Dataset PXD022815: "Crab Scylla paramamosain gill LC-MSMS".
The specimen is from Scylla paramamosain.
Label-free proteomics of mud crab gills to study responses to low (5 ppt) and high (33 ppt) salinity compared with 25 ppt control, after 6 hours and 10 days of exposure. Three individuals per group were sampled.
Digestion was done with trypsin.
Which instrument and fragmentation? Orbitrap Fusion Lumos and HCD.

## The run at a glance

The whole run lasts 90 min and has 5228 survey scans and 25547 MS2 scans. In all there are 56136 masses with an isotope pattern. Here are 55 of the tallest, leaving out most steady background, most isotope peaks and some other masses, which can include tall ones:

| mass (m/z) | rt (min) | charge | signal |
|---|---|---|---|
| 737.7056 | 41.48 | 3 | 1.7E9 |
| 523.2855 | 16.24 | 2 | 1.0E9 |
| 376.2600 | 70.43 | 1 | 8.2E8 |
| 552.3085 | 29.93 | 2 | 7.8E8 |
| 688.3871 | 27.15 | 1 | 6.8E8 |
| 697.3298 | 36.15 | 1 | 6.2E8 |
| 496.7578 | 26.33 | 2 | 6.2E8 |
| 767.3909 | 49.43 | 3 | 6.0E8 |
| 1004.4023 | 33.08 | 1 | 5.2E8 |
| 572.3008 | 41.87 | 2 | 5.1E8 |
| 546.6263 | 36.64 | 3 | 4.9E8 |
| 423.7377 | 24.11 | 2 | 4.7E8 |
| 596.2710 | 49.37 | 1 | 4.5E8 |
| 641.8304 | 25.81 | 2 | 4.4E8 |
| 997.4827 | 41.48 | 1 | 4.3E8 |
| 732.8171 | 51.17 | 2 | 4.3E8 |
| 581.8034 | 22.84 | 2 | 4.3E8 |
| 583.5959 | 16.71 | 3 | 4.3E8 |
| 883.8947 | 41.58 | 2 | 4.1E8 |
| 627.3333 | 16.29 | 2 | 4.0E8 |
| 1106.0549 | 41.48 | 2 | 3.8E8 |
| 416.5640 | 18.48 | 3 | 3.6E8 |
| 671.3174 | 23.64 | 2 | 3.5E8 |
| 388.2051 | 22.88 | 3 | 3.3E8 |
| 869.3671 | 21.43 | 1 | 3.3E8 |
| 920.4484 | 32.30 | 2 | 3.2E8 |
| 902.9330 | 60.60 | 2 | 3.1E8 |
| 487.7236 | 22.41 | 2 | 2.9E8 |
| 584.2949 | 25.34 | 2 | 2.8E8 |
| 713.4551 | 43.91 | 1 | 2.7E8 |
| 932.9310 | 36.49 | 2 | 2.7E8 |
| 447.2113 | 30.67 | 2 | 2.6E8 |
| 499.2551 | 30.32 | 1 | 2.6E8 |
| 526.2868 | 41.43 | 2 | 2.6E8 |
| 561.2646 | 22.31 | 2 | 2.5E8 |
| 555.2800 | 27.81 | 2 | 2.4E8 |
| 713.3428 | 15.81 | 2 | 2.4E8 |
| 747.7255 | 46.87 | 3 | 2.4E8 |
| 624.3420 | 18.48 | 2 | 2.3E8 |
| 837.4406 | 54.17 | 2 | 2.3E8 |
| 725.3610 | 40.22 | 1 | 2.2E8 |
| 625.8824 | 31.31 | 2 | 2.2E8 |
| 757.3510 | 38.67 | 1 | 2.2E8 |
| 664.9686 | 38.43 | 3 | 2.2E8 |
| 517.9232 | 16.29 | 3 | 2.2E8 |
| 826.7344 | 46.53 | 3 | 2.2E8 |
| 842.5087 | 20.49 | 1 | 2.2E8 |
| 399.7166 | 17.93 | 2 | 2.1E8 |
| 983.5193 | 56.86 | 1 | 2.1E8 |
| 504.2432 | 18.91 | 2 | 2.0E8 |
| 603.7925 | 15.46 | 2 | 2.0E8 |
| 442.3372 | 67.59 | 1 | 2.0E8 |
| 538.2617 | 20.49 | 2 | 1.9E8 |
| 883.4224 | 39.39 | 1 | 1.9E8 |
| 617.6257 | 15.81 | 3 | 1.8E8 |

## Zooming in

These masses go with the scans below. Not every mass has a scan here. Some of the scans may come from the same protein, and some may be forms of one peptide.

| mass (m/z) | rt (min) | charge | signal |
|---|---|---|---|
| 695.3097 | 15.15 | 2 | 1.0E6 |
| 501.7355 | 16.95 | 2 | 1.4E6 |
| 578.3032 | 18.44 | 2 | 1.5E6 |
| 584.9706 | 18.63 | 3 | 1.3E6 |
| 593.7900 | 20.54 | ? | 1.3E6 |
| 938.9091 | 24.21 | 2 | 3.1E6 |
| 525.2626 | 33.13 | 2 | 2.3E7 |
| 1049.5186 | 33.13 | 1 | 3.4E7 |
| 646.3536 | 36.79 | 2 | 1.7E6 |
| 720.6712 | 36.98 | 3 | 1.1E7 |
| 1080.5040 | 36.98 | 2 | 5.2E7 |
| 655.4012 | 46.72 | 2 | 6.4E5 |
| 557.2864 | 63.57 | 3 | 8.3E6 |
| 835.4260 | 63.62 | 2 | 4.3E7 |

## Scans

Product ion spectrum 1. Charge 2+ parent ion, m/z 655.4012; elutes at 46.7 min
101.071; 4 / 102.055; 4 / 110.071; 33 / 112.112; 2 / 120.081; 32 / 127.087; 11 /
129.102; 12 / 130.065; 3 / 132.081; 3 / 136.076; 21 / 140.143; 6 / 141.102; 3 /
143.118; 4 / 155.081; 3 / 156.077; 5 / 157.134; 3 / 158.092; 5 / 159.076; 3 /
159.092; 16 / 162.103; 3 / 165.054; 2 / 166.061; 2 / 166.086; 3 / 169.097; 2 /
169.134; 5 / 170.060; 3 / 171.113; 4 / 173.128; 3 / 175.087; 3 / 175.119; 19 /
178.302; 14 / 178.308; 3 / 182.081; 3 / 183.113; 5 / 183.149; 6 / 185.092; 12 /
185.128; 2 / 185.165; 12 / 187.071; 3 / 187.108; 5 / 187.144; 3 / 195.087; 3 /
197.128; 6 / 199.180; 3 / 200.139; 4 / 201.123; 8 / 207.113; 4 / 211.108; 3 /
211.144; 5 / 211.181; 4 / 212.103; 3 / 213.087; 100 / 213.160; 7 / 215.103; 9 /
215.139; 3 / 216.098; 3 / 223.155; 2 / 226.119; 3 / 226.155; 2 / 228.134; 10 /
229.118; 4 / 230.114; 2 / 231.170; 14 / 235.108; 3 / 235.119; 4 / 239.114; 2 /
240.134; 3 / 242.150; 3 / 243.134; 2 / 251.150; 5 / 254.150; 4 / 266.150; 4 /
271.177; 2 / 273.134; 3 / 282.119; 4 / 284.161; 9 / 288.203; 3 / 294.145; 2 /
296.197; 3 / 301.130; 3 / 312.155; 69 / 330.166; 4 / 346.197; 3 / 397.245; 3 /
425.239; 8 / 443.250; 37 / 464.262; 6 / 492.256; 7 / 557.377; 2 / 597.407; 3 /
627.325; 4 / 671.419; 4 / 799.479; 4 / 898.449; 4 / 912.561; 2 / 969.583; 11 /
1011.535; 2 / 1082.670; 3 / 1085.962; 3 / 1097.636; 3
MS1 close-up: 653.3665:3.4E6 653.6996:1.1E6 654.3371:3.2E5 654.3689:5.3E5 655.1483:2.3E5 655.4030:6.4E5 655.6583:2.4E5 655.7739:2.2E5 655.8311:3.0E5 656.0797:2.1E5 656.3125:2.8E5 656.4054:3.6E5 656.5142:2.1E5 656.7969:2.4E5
Peak assignments: 175.119 (y1 +R), 288.203 (y2 +L), 557.377 (y5 +GVL), 671.419 (y6 +N), 799.479 (y7 +Q), 912.561 (y8 +L), 969.583 (y9 +G), 1082.670 (y10 +I), 228.134 (b2 +LN), 158.092 (y1-NH3), 271.177 (y2-NH3), 211.108 (b2-NH3), 200.139 (a2), 101.071 (imm(Q))
ID: LNIGLQNGVLLR
Probability: 0.90
Alternative assignments: nothing close

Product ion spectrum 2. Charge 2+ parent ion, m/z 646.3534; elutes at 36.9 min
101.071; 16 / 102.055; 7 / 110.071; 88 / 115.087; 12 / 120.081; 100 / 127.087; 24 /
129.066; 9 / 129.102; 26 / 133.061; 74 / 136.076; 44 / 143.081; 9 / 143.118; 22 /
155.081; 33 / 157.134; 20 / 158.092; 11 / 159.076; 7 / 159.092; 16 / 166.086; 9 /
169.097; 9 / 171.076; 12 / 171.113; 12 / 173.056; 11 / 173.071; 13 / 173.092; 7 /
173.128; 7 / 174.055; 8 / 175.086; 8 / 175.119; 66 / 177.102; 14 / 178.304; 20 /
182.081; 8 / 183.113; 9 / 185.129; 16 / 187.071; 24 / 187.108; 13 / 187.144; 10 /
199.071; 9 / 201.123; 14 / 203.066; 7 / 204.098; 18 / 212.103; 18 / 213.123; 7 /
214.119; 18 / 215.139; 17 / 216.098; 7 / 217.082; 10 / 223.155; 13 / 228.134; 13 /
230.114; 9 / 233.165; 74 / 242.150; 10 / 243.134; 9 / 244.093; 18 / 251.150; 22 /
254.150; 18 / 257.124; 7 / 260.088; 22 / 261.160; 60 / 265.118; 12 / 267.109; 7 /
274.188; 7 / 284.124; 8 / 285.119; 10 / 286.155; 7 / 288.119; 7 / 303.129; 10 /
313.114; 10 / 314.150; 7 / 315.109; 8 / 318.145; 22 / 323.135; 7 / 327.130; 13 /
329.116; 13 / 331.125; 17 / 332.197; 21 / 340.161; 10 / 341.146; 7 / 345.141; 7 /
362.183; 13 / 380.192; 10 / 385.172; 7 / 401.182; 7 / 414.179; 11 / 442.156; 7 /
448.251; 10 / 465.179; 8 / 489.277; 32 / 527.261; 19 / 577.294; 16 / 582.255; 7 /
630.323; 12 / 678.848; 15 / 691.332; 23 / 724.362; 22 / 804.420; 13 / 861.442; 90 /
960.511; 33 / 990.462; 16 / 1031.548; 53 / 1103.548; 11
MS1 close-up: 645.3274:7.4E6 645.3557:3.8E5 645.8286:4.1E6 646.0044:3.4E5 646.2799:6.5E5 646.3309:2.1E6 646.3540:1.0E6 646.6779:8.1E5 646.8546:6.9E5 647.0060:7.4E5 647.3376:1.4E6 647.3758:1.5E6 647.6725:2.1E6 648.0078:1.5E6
Peak assignments: 175.119 (y1 +R), 274.188 (y2 +V), 489.277 (y4 +NT), 691.332 (y6 +SD), 804.420 (y7 +L), 861.442 (y8 +G), 960.511 (y9 +V), 1031.548 (y10 +A), 261.160 (b2 +FL), 332.197 (b3 +A), 158.092 (y1-NH3), 233.165 (a2), 228.134 (AVG internal), 313.114 (DNT-H2O internal), 331.125 (DNT internal), 120.081 (imm(F))
ID: FLAVGLSDNTVR
Probability: 0.99
Alternative assignments: nothing close

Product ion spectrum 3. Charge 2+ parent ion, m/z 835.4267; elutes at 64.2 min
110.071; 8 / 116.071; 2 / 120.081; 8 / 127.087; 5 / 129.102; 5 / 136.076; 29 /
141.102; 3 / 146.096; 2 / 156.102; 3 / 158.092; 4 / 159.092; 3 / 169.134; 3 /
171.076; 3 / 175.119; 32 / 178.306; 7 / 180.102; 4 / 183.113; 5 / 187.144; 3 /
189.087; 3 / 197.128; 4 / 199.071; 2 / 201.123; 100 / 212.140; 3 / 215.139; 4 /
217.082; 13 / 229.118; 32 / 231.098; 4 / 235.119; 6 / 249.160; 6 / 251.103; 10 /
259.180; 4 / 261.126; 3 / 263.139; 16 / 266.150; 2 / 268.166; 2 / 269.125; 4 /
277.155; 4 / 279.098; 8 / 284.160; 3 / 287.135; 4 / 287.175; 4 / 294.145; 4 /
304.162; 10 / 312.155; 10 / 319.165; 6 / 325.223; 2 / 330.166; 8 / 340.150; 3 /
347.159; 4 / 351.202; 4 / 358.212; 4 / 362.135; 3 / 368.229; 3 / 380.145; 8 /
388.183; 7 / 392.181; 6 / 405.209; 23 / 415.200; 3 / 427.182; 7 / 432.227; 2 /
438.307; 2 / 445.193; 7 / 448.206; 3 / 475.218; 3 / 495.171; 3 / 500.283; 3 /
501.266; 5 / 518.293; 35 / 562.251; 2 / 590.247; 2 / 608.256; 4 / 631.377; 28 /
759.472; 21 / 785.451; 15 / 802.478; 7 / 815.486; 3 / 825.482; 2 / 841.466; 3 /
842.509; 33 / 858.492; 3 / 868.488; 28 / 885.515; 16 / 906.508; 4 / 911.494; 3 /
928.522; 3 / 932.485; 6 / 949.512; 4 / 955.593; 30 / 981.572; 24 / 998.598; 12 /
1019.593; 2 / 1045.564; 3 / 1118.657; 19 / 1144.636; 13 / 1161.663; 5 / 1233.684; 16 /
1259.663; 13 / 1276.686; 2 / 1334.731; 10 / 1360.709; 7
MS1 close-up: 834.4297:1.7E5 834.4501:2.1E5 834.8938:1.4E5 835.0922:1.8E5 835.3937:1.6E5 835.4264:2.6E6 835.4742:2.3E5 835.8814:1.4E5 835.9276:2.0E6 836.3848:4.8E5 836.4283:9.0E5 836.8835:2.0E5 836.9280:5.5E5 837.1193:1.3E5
Peak assignments: 175.119 (y1 +R), 304.162 (y2 +E), 405.209 (y3 +T), 518.293 (y4 +L), 631.377 (y5 +I), 802.478 (y6 +K(carb)), 949.512 (y7 +M(ox)), 229.118 (b2 +DL), 330.166 (b3 +T), 445.193 (b4 +D), 608.256 (b5 +Y), 158.092 (y1-NH3), 287.135 (y2-NH3), 388.183 (y3-NH3), 500.283 (y4-H2O), 501.266 (y4-NH3), 785.451 (y6-NH3), 885.515 (y7-CH4SO), 932.485 (y7-NH3), 998.598 (y8-CH4SO), 1045.564 (y8-NH3), 1161.663 (y9-CH4SO), 1276.686 (y10-CH4SO), 312.155 (b3-H2O), 427.182 (b4-H2O), 590.247 (b5-H2O), 201.123 (a2), 187.144 (LT-CO internal), 189.087 (TD-CO internal), 197.128 (LT-H2O internal), 199.071 (TD-H2O internal), 215.139 (LT internal), 217.082 (TD internal), 231.098 (TE internal), 249.160 (YL-CO internal), 251.103 (DY-CO internal), 261.126 (LM(ox) internal), 277.155 (YL internal), 279.098 (DY internal), 362.135 (TDY-H2O internal), 380.145 (TDY internal), 392.181 (DYL internal), 432.227 (LM(ox)K(carb) internal), 136.076 (imm(Y))
ID: DLTDYLM(ox)K(carb)ILTER
Probability: 0.90
Alternative assignments: nothing close

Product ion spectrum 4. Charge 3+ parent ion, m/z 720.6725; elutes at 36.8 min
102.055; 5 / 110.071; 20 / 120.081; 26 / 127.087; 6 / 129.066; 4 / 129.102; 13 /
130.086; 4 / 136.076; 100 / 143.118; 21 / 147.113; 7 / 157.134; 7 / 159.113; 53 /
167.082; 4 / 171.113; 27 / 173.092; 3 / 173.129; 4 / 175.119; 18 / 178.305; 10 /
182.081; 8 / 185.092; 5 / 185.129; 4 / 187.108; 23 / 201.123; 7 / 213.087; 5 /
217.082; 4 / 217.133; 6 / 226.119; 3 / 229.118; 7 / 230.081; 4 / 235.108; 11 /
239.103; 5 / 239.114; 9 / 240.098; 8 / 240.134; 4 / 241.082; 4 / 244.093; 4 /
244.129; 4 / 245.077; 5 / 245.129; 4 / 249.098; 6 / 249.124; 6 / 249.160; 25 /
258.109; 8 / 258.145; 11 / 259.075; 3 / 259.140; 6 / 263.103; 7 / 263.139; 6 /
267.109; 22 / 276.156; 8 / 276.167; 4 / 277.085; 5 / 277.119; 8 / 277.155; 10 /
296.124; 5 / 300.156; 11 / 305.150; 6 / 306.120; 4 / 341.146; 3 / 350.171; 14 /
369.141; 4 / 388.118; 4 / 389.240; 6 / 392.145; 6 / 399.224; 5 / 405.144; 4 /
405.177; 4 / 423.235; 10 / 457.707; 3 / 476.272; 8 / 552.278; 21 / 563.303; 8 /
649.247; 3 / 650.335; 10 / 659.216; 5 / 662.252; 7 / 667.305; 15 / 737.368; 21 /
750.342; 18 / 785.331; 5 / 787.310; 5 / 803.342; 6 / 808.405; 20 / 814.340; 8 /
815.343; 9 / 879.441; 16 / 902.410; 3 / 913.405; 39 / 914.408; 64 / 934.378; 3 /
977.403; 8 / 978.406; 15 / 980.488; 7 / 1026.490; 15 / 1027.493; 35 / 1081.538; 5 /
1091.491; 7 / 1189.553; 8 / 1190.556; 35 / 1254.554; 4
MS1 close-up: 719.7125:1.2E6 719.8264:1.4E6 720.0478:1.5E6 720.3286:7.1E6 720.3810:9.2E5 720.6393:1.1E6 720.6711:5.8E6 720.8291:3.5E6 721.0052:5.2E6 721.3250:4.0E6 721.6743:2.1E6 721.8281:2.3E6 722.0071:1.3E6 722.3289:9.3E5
Peak assignments: 147.113 (y1 +K), 276.156 (y2 +E), 389.240 (y3 +L), 476.272 (y4 +S), 563.303 (y5 +S), 650.335 (y6 +S), 737.368 (y7 +S), 808.405 (y8 +A), 879.441 (y9 +A), 980.488 (y10 +T), 1081.538 (y11 +T), 171.113 (b2 +VA), 399.224 (b4 +LD), 129.102 (y1-H2O), 130.086 (y1-NH3), 258.145 (y2-H2O), 143.118 (a2), 226.119 (TAA-H2O internal), 244.129 (TAA internal), 300.156 (ALD internal), 392.145 (DFE internal), 405.144 (QEM(ox) internal), 405.177 (FEQ internal), 102.055 (imm(E)), 120.081 (imm(F))
ID: VALDFEQEM(ox)TTAASSSSLEK
Probability: 0.99
Alternative assignments: nothing close

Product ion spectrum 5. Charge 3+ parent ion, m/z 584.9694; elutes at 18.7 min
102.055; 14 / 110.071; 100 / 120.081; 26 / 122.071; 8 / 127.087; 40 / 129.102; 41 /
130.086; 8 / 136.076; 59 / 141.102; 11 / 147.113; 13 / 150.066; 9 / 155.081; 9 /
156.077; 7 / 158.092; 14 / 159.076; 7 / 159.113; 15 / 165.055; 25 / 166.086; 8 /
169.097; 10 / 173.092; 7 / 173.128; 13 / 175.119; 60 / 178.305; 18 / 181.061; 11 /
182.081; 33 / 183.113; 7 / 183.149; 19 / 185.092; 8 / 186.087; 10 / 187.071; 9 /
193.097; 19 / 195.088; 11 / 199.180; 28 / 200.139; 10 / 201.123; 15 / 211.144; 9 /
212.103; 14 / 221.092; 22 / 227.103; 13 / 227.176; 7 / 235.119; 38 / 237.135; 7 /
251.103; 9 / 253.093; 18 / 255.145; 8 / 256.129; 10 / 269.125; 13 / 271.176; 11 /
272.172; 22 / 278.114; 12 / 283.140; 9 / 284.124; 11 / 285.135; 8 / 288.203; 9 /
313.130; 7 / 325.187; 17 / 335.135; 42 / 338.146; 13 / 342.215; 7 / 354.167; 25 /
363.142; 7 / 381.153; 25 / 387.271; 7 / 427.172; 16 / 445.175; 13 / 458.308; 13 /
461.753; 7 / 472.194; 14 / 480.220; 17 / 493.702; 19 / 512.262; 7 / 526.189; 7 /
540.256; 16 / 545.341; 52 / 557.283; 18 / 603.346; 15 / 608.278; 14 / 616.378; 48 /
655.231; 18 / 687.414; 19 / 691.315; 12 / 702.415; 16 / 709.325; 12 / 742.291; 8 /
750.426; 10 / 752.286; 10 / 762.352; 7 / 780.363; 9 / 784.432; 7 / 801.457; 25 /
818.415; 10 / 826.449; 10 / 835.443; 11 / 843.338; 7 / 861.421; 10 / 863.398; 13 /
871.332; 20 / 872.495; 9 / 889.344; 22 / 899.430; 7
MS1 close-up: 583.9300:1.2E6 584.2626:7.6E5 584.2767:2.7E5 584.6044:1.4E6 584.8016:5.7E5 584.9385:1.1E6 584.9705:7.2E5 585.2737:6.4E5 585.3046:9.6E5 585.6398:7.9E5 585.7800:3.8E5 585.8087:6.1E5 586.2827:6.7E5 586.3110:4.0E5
Peak assignments: 175.119 (y1 +R), 288.203 (y2 +I), 387.271 (y3 +V), 458.308 (y4 +A), 545.341 (y5 +S), 616.378 (y6 +A), 687.414 (y7 +A), 801.457 (y8 +N), 872.495 (y9 +A), 381.153 (b3 +NEH), 480.220 (b4 +V), 608.278 (b5 +Q), 709.325 (b6 +T), 780.363 (b7 +A), 158.092 (y1-NH3), 271.176 (y2-NH3), 784.432 (y8-NH3), 363.142 (b3-H2O), 691.315 (b6-H2O), 762.352 (b7-H2O), 863.398 (b8-H2O), 102.055 (imm(E)), 110.071 (imm(H))
ID: NEHVQTATANAASAVIR
Probability: 0.99
Alternative assignments: nothing close

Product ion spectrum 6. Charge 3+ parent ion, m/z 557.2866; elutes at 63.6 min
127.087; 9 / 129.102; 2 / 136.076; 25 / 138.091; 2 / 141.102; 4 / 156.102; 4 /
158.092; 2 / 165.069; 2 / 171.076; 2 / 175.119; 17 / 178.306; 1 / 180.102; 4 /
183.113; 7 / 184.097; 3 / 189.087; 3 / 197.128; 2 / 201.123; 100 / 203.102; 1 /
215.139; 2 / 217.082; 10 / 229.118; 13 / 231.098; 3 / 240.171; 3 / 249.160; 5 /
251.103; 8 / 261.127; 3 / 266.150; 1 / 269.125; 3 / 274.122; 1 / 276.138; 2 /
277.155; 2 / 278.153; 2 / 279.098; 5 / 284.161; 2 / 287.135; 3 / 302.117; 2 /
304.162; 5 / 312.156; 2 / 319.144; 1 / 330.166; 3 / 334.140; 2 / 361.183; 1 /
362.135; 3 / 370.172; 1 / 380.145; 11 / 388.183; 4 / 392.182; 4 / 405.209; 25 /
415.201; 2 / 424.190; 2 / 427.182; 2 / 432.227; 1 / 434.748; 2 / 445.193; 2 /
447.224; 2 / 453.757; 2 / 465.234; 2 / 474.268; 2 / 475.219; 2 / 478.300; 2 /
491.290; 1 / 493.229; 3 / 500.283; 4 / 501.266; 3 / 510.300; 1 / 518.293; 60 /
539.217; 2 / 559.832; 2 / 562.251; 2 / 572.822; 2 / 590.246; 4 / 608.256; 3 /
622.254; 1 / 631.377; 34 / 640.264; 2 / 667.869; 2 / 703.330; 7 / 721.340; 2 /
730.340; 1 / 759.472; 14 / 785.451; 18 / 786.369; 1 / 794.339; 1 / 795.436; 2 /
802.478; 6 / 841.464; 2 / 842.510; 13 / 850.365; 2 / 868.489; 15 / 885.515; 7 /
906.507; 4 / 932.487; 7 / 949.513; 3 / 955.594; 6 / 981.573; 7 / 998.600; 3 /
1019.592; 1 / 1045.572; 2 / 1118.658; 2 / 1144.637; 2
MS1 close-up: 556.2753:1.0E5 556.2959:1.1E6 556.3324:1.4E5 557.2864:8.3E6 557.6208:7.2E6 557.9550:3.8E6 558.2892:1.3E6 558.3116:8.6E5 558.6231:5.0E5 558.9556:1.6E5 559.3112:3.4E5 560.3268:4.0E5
Same neutral mass as scan 3, at another charge. Recurring here: scan 3's b5, y1, y2, y3, y4, y5, y6 and y7.
Peak assignments: 175.119 (y1 +R), 304.162 (y2 +E), 405.209 (y3 +T), 518.293 (y4 +L), 631.377 (y5 +I), 802.478 (y6 +K(carb)), 949.513 (y7 +M(ox)), 229.118 (b2 +DL), 330.166 (b3 +T), 445.193 (b4 +D), 608.256 (b5 +Y), 721.340 (b6 +L), 158.092 (y1-NH3), 287.135 (y2-NH3), 388.183 (y3-NH3), 500.283 (y4-H2O), 501.266 (y4-NH3), 785.451 (y6-NH3), 885.515 (y7-CH4SO), 932.487 (y7-NH3), 998.600 (y8-CH4SO), 1045.572 (y8-NH3), 312.156 (b3-H2O), 427.182 (b4-H2O), 590.246 (b5-H2O), 703.330 (b6-H2O), 850.365 (b7-H2O), 201.123 (a2), 189.087 (TD-CO internal), 197.128 (LT-H2O internal), 203.102 (TE-CO internal), 215.139 (LT internal), 217.082 (TD internal), 231.098 (TE internal), 249.160 (YL-CO internal), 251.103 (DY-CO internal), 261.127 (LM(ox) internal), 277.155 (YL internal), 279.098 (DY internal), 319.144 (M(ox)K(carb) internal), 362.135 (TDY-H2O internal), 380.145 (TDY internal), 392.182 (DYL internal), 424.190 (YLM(ox) internal), 432.227 (LM(ox)K(carb) internal), 493.229 (LTDY internal), 539.217 (DYLM(ox) internal), 136.076 (imm(Y))
ID: DLTDYLM(ox)K(carb)ILTER
Probability: 0.90
Alternative assignments: nothing close

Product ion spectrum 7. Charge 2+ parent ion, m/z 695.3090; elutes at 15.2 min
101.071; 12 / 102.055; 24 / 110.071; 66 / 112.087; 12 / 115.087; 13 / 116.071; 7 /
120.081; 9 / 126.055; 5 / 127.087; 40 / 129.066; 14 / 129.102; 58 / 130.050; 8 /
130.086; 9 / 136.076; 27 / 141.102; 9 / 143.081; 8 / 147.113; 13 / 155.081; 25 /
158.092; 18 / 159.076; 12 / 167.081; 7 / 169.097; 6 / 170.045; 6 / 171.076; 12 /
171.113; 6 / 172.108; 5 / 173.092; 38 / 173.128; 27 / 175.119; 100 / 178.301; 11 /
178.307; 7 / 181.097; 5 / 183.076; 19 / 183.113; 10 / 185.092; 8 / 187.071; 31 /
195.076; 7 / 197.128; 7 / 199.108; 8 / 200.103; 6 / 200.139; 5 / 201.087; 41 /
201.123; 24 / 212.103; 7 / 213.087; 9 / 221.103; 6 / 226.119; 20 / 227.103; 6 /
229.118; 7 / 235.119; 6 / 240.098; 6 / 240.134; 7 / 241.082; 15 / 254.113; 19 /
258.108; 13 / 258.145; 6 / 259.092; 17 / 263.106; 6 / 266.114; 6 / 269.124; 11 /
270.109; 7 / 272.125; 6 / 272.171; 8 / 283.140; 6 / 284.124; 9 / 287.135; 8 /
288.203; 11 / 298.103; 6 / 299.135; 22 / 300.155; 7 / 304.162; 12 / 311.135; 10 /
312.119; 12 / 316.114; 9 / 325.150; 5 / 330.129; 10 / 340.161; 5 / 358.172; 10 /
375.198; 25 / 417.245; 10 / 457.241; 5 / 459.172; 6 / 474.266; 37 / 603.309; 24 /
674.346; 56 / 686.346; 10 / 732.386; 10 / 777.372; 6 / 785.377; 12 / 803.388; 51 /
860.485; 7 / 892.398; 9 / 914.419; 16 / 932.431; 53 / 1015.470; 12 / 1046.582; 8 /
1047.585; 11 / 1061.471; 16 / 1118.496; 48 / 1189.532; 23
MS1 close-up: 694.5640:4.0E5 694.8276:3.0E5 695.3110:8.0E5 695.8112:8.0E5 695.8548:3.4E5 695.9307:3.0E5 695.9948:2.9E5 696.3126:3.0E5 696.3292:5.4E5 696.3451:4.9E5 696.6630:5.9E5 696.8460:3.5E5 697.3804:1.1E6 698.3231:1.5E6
Peak assignments: 175.119 (y1 +R), 304.162 (y2 +E), 375.198 (y3 +A), 474.266 (y4 +V), 603.309 (y5 +E), 674.346 (y6 +A), 803.388 (y7 +E), 932.431 (y8 +E), 1061.471 (y9 +E), 1118.496 (y10 +G), 1189.532 (y11 +A), 201.087 (b2 +EA), 272.125 (b3 +A), 158.092 (y1-NH3), 287.135 (y2-NH3), 358.172 (y3-NH3), 457.241 (y4-NH3), 785.377 (y7-H2O), 914.419 (y8-H2O), 183.076 (b2-H2O), 254.113 (b3-H2O), 311.135 (b4-H2O), 102.055 (a1), 173.092 (a2), 101.071 (AG-CO internal), 115.087 (AA-CO internal), 129.066 (AG internal), 143.081 (AA internal), 159.076 (GE-CO internal), 171.113 (VA internal), 187.071 (GE internal), 200.103 (AAG internal), 201.123 (EV-CO internal), 229.118 (EV internal), 240.098 (AGE-H2O internal), 241.082 (EE-H2O internal), 258.108 (AGE internal), 259.092 (EE internal), 298.103 (GEE-H2O internal), 300.155 (AEV internal), 312.119 (EEA-H2O internal), 316.114 (GEE internal), 330.129 (EEA internal), 459.172 (EEEA internal), 112.087 (imm(R-NH3))
ID: EAAGEEEAEVAER
Probability: 0.99
Alternative assignments: nothing close

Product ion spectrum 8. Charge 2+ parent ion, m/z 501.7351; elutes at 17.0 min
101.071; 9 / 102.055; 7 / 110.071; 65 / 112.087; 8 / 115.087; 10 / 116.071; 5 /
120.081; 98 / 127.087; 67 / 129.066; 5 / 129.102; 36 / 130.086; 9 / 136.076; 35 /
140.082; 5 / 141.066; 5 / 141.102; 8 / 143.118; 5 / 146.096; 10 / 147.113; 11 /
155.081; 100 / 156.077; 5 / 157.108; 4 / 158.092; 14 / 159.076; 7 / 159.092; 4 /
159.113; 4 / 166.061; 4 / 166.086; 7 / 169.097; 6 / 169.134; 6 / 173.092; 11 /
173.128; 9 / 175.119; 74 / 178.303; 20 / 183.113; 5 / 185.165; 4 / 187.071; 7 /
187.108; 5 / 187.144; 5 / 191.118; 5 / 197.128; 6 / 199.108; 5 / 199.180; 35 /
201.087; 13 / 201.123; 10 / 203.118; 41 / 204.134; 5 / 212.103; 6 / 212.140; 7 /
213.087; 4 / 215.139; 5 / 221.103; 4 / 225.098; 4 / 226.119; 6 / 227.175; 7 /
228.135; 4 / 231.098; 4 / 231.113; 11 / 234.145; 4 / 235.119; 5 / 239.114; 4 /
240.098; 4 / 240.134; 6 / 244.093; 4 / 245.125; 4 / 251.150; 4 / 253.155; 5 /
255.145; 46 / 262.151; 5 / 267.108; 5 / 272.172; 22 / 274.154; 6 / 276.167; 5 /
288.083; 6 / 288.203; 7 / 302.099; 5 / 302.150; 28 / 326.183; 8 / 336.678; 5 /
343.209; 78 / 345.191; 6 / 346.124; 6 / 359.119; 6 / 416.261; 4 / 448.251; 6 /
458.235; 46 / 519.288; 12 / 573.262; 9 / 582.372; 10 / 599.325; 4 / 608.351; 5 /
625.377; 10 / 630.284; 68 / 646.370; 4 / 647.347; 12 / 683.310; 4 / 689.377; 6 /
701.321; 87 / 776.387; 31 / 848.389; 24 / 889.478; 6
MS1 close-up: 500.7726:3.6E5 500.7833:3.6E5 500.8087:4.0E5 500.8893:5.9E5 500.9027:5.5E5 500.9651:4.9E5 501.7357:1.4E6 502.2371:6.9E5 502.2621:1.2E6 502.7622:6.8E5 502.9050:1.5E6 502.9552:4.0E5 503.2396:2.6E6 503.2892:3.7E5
Peak assignments: 175.119 (y1 +R), 272.172 (y2 +P), 343.209 (y3 +A), 458.235 (y4 +D), 573.262 (y5 +D), 630.284 (y6 +G), 701.321 (y7 +A), 848.389 (y8 +F), 155.081 (b2 +PG), 302.150 (b3 +F), 157.108 (y1-H2O), 158.092 (y1-NH3), 255.145 (y2-NH3), 326.183 (y3-NH3), 683.310 (y7-H2O), 127.087 (a2), 274.154 (a3), 101.071 (AG-CO internal), 129.066 (AG internal), 141.102 (AP-CO internal), 159.076 (DA-CO internal), 169.097 (AP internal), 187.071 (DA internal), 244.093 (AGD internal), 288.083 (GDD internal), 302.099 (DDA internal), 359.119 (AGDD internal), 112.087 (imm(R-NH3)), 120.081 (imm(F))
ID: PGFAGDDAPR
Probability: 0.99
Alternative assignments: nothing close

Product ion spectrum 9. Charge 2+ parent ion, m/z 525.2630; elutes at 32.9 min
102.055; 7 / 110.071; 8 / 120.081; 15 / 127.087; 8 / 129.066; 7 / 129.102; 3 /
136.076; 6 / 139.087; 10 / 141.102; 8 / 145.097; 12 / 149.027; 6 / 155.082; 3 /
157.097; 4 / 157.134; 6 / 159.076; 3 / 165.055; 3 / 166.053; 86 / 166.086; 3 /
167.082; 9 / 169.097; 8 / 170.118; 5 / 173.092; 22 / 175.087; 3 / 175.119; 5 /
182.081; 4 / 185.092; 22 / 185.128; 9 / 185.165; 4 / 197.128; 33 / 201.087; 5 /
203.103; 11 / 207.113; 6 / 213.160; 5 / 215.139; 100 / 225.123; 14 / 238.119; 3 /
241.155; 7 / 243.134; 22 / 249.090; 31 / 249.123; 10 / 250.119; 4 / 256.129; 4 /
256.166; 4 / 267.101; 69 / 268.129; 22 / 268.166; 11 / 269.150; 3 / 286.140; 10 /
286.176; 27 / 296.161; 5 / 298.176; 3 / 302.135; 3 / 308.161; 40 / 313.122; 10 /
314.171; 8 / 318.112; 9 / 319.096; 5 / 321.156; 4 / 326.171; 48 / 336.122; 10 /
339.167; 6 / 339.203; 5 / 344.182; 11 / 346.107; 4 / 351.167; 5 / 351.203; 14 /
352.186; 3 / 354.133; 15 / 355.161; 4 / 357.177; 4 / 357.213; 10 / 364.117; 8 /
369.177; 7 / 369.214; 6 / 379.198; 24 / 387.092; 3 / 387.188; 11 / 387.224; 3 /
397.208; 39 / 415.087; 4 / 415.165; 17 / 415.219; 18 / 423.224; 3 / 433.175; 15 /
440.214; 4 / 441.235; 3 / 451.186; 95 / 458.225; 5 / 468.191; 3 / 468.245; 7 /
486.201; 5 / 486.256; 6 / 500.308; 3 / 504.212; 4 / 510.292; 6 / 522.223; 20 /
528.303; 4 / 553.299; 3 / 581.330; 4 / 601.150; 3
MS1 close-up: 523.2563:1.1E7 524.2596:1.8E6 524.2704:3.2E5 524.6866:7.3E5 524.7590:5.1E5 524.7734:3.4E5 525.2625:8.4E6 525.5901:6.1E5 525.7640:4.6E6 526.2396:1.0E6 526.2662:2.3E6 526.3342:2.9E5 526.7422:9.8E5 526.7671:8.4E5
Peak assignments: 166.053 (y1 +M(ox)), 267.101 (y2 +T), 354.133 (y3 +S), 451.186 (y4 +P), 522.223 (y5 +A), 243.134 (b2 +EI), 344.182 (b3 +T), 415.219 (b4 +A), 528.303 (b5 +L), 203.103 (y2-CH4SO), 249.090 (y2-H2O), 336.122 (y3-H2O), 387.188 (y4-CH4SO), 433.175 (y4-H2O), 458.225 (y5-CH4SO), 504.212 (y5-H2O), 225.123 (b2-H2O), 326.171 (b3-H2O), 397.208 (b4-H2O), 510.292 (b5-H2O), 581.330 (b6-H2O), 102.055 (a1), 215.139 (a2), 387.224 (a4), 500.308 (a5), 141.102 (AP-CO internal), 145.097 (TA-CO internal), 155.082 (TA-H2O internal), 157.097 (PS-CO internal), 157.134 (AL-CO internal), 167.082 (PS-H2O internal), 169.097 (AP internal), 173.092 (TA internal), 185.092 (PS internal), 185.128 (AL internal), 238.119 (APS-H2O internal), 256.129 (APS internal), 256.166 (ALA internal), 268.129 (PST-H2O internal), 268.166 (ITA-H2O internal), 286.140 (PST internal), 286.176 (ITA internal), 357.177 (APST internal), 357.213 (TALA internal), 369.214 (LAPS internal)
ID: EITALAPSTM(ox)
Probability: 0.99
Alternative assignments: nothing close

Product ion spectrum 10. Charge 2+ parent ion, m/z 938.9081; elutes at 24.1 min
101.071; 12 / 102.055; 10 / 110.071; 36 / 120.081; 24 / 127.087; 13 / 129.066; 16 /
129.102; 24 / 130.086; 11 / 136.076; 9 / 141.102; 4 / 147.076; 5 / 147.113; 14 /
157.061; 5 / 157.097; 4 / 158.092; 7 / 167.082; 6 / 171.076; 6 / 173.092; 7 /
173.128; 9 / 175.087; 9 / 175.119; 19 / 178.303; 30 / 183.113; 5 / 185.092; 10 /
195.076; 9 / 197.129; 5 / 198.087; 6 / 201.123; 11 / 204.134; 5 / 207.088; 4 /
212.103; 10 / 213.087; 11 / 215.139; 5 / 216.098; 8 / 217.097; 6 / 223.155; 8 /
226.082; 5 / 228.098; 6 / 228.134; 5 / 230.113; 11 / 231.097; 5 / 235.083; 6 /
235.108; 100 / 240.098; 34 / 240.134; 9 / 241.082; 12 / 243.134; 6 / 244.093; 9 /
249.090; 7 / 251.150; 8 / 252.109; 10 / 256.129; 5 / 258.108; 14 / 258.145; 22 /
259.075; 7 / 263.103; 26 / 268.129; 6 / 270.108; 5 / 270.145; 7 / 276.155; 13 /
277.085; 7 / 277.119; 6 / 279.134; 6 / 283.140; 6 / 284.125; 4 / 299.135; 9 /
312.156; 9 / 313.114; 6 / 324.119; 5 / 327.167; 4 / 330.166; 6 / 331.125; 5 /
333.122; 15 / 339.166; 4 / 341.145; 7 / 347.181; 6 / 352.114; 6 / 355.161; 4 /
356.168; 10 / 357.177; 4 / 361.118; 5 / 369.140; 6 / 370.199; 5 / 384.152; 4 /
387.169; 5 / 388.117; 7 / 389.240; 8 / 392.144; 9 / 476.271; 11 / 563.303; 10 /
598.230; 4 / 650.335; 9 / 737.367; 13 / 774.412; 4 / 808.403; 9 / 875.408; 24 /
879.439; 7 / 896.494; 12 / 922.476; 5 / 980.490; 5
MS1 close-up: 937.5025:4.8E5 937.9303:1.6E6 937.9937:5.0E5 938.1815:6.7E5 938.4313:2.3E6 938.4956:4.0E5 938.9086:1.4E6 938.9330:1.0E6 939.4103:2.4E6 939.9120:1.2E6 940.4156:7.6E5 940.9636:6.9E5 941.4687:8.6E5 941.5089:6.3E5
Compared with scan 4, the neutral mass is about 283.19 Da lighter. Recurring here: that scan's y3, y4, y5, y6, y7, y8, y9 and y10.
Peak assignments: 147.113 (y1 +K), 276.155 (y2 +E), 389.240 (y3 +L), 476.271 (y4 +S), 563.303 (y5 +S), 650.335 (y6 +S), 737.367 (y7 +S), 808.403 (y8 +A), 879.439 (y9 +A), 980.490 (y10 +T), 263.103 (b2 +DF), 392.144 (b3 +E), 129.102 (y1-H2O), 130.086 (y1-NH3), 258.145 (y2-H2O), 235.108 (a2), 212.103 (AAS-H2O internal), 230.113 (AAS internal), 312.156 (SLE-H2O internal), 330.166 (SLE internal), 101.071 (imm(Q)), 102.055 (imm(E)), 120.081 (imm(F))
ID: DFEQEM(ox)TTAASSSSLEK
Probability: 0.99
Alternative assignments: nothing close

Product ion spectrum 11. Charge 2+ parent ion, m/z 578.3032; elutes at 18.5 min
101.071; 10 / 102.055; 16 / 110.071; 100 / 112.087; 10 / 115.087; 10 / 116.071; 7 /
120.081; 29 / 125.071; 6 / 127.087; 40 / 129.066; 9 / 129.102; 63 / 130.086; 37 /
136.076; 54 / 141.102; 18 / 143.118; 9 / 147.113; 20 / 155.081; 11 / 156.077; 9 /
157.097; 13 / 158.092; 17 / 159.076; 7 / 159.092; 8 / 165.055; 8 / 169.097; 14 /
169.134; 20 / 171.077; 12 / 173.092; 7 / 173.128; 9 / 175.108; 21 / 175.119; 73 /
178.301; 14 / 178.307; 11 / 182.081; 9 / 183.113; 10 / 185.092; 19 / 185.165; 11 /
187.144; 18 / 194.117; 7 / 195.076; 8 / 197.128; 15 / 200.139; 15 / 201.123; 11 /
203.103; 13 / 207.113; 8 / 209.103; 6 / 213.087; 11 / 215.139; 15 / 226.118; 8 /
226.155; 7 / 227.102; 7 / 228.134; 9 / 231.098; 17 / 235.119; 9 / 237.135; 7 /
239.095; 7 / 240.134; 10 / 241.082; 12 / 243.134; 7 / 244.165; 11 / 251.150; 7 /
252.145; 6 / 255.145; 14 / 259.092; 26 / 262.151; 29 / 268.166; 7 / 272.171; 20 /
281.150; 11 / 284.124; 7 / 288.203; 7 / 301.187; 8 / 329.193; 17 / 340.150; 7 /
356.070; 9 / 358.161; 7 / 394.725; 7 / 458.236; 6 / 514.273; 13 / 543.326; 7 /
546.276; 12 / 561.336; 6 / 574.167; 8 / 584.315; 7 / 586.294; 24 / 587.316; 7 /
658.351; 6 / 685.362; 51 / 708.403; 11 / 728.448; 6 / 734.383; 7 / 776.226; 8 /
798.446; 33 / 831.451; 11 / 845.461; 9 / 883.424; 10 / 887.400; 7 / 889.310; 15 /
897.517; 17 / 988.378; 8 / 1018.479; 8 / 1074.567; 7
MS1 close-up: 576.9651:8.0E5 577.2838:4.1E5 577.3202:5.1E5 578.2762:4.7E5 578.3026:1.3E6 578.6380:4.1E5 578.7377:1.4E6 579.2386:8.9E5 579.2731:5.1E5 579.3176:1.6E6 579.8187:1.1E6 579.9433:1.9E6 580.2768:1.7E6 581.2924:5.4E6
Peak assignments: 175.119 (y1 +R), 272.171 (y2 +P), 329.193 (y3 +G), 458.236 (y4 +E), 586.294 (y5 +Q), 685.362 (y6 +V), 798.446 (y7 +I), 897.517 (y8 +V), 259.092 (b2 +EE), 358.161 (b3 +V), 158.092 (y1-NH3), 255.145 (y2-NH3), 241.082 (b2-H2O), 340.150 (b3-H2O), 102.055 (a1), 231.098 (a2), 284.124 (EGP internal), 101.071 (imm(Q)), 112.087 (imm(R-NH3))
ID: EEVIVQEGPR
Probability: 0.99
Alternative assignments: nothing close

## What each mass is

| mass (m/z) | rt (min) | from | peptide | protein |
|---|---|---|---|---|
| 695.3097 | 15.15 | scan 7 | EAAGEEEAEVAER | Splicing factor 3B subunit 3 (A0AAW0TDQ3) |
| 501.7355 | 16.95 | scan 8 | PGFAGDDAPR | a variant or close relative of Actin (A0AAW0UNA2) |
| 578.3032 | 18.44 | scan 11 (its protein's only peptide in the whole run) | EEVIVQEGPR | Syndecan (A0AAW0TRS5) (rests on one peptide) |
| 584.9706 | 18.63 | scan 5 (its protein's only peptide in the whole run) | NEHVQTATANAASAVIR | Secretory carrier-associated membrane protein (A0AAW0U453) (rests on one peptide) |
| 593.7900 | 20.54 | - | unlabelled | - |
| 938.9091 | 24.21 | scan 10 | DFEQEM(ox)TTAASSSSLEK | Actin (A0AAW0UNA2) |
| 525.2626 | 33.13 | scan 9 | EITALAPSTM(ox) | Actin (A0AAW0UNA2) |
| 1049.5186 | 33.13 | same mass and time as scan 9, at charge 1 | EITALAPSTM(ox) | Actin (A0AAW0UNA2) |
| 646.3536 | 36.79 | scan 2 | FLAVGLSDNTVR | Splicing factor 3B subunit 3 (A0AAW0TDQ3) |
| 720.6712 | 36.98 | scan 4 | VALDFEQEM(ox)TTAASSSSLEK | Actin (A0AAW0UNA2) |
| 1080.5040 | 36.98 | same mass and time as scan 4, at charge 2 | VALDFEQEM(ox)TTAASSSSLEK | Actin (A0AAW0UNA2) |
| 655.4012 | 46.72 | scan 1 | LNIGLQNGVLLR | Splicing factor 3B subunit 3 (A0AAW0TDQ3) |
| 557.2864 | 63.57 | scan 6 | DLTDYLM(ox)K(carb)ILTER | Actin (A0AAW0UNA2) |
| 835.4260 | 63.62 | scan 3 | DLTDYLM(ox)K(carb)ILTER | Actin (A0AAW0UNA2) |

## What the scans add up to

- Scans 1, 2 and 7: 3 peptides of Splicing factor 3B subunit 3 (O3P69_016348, A0AAW0TDQ3). These scans cover residues 604-615, 663-674 and 823-835 of its 1217 residues.
- Scans 3, 4, 6, 8, 9 and 10: 5 peptides of Actin (O3P69_001033, A0AAW0UNA2) or of its close relatives.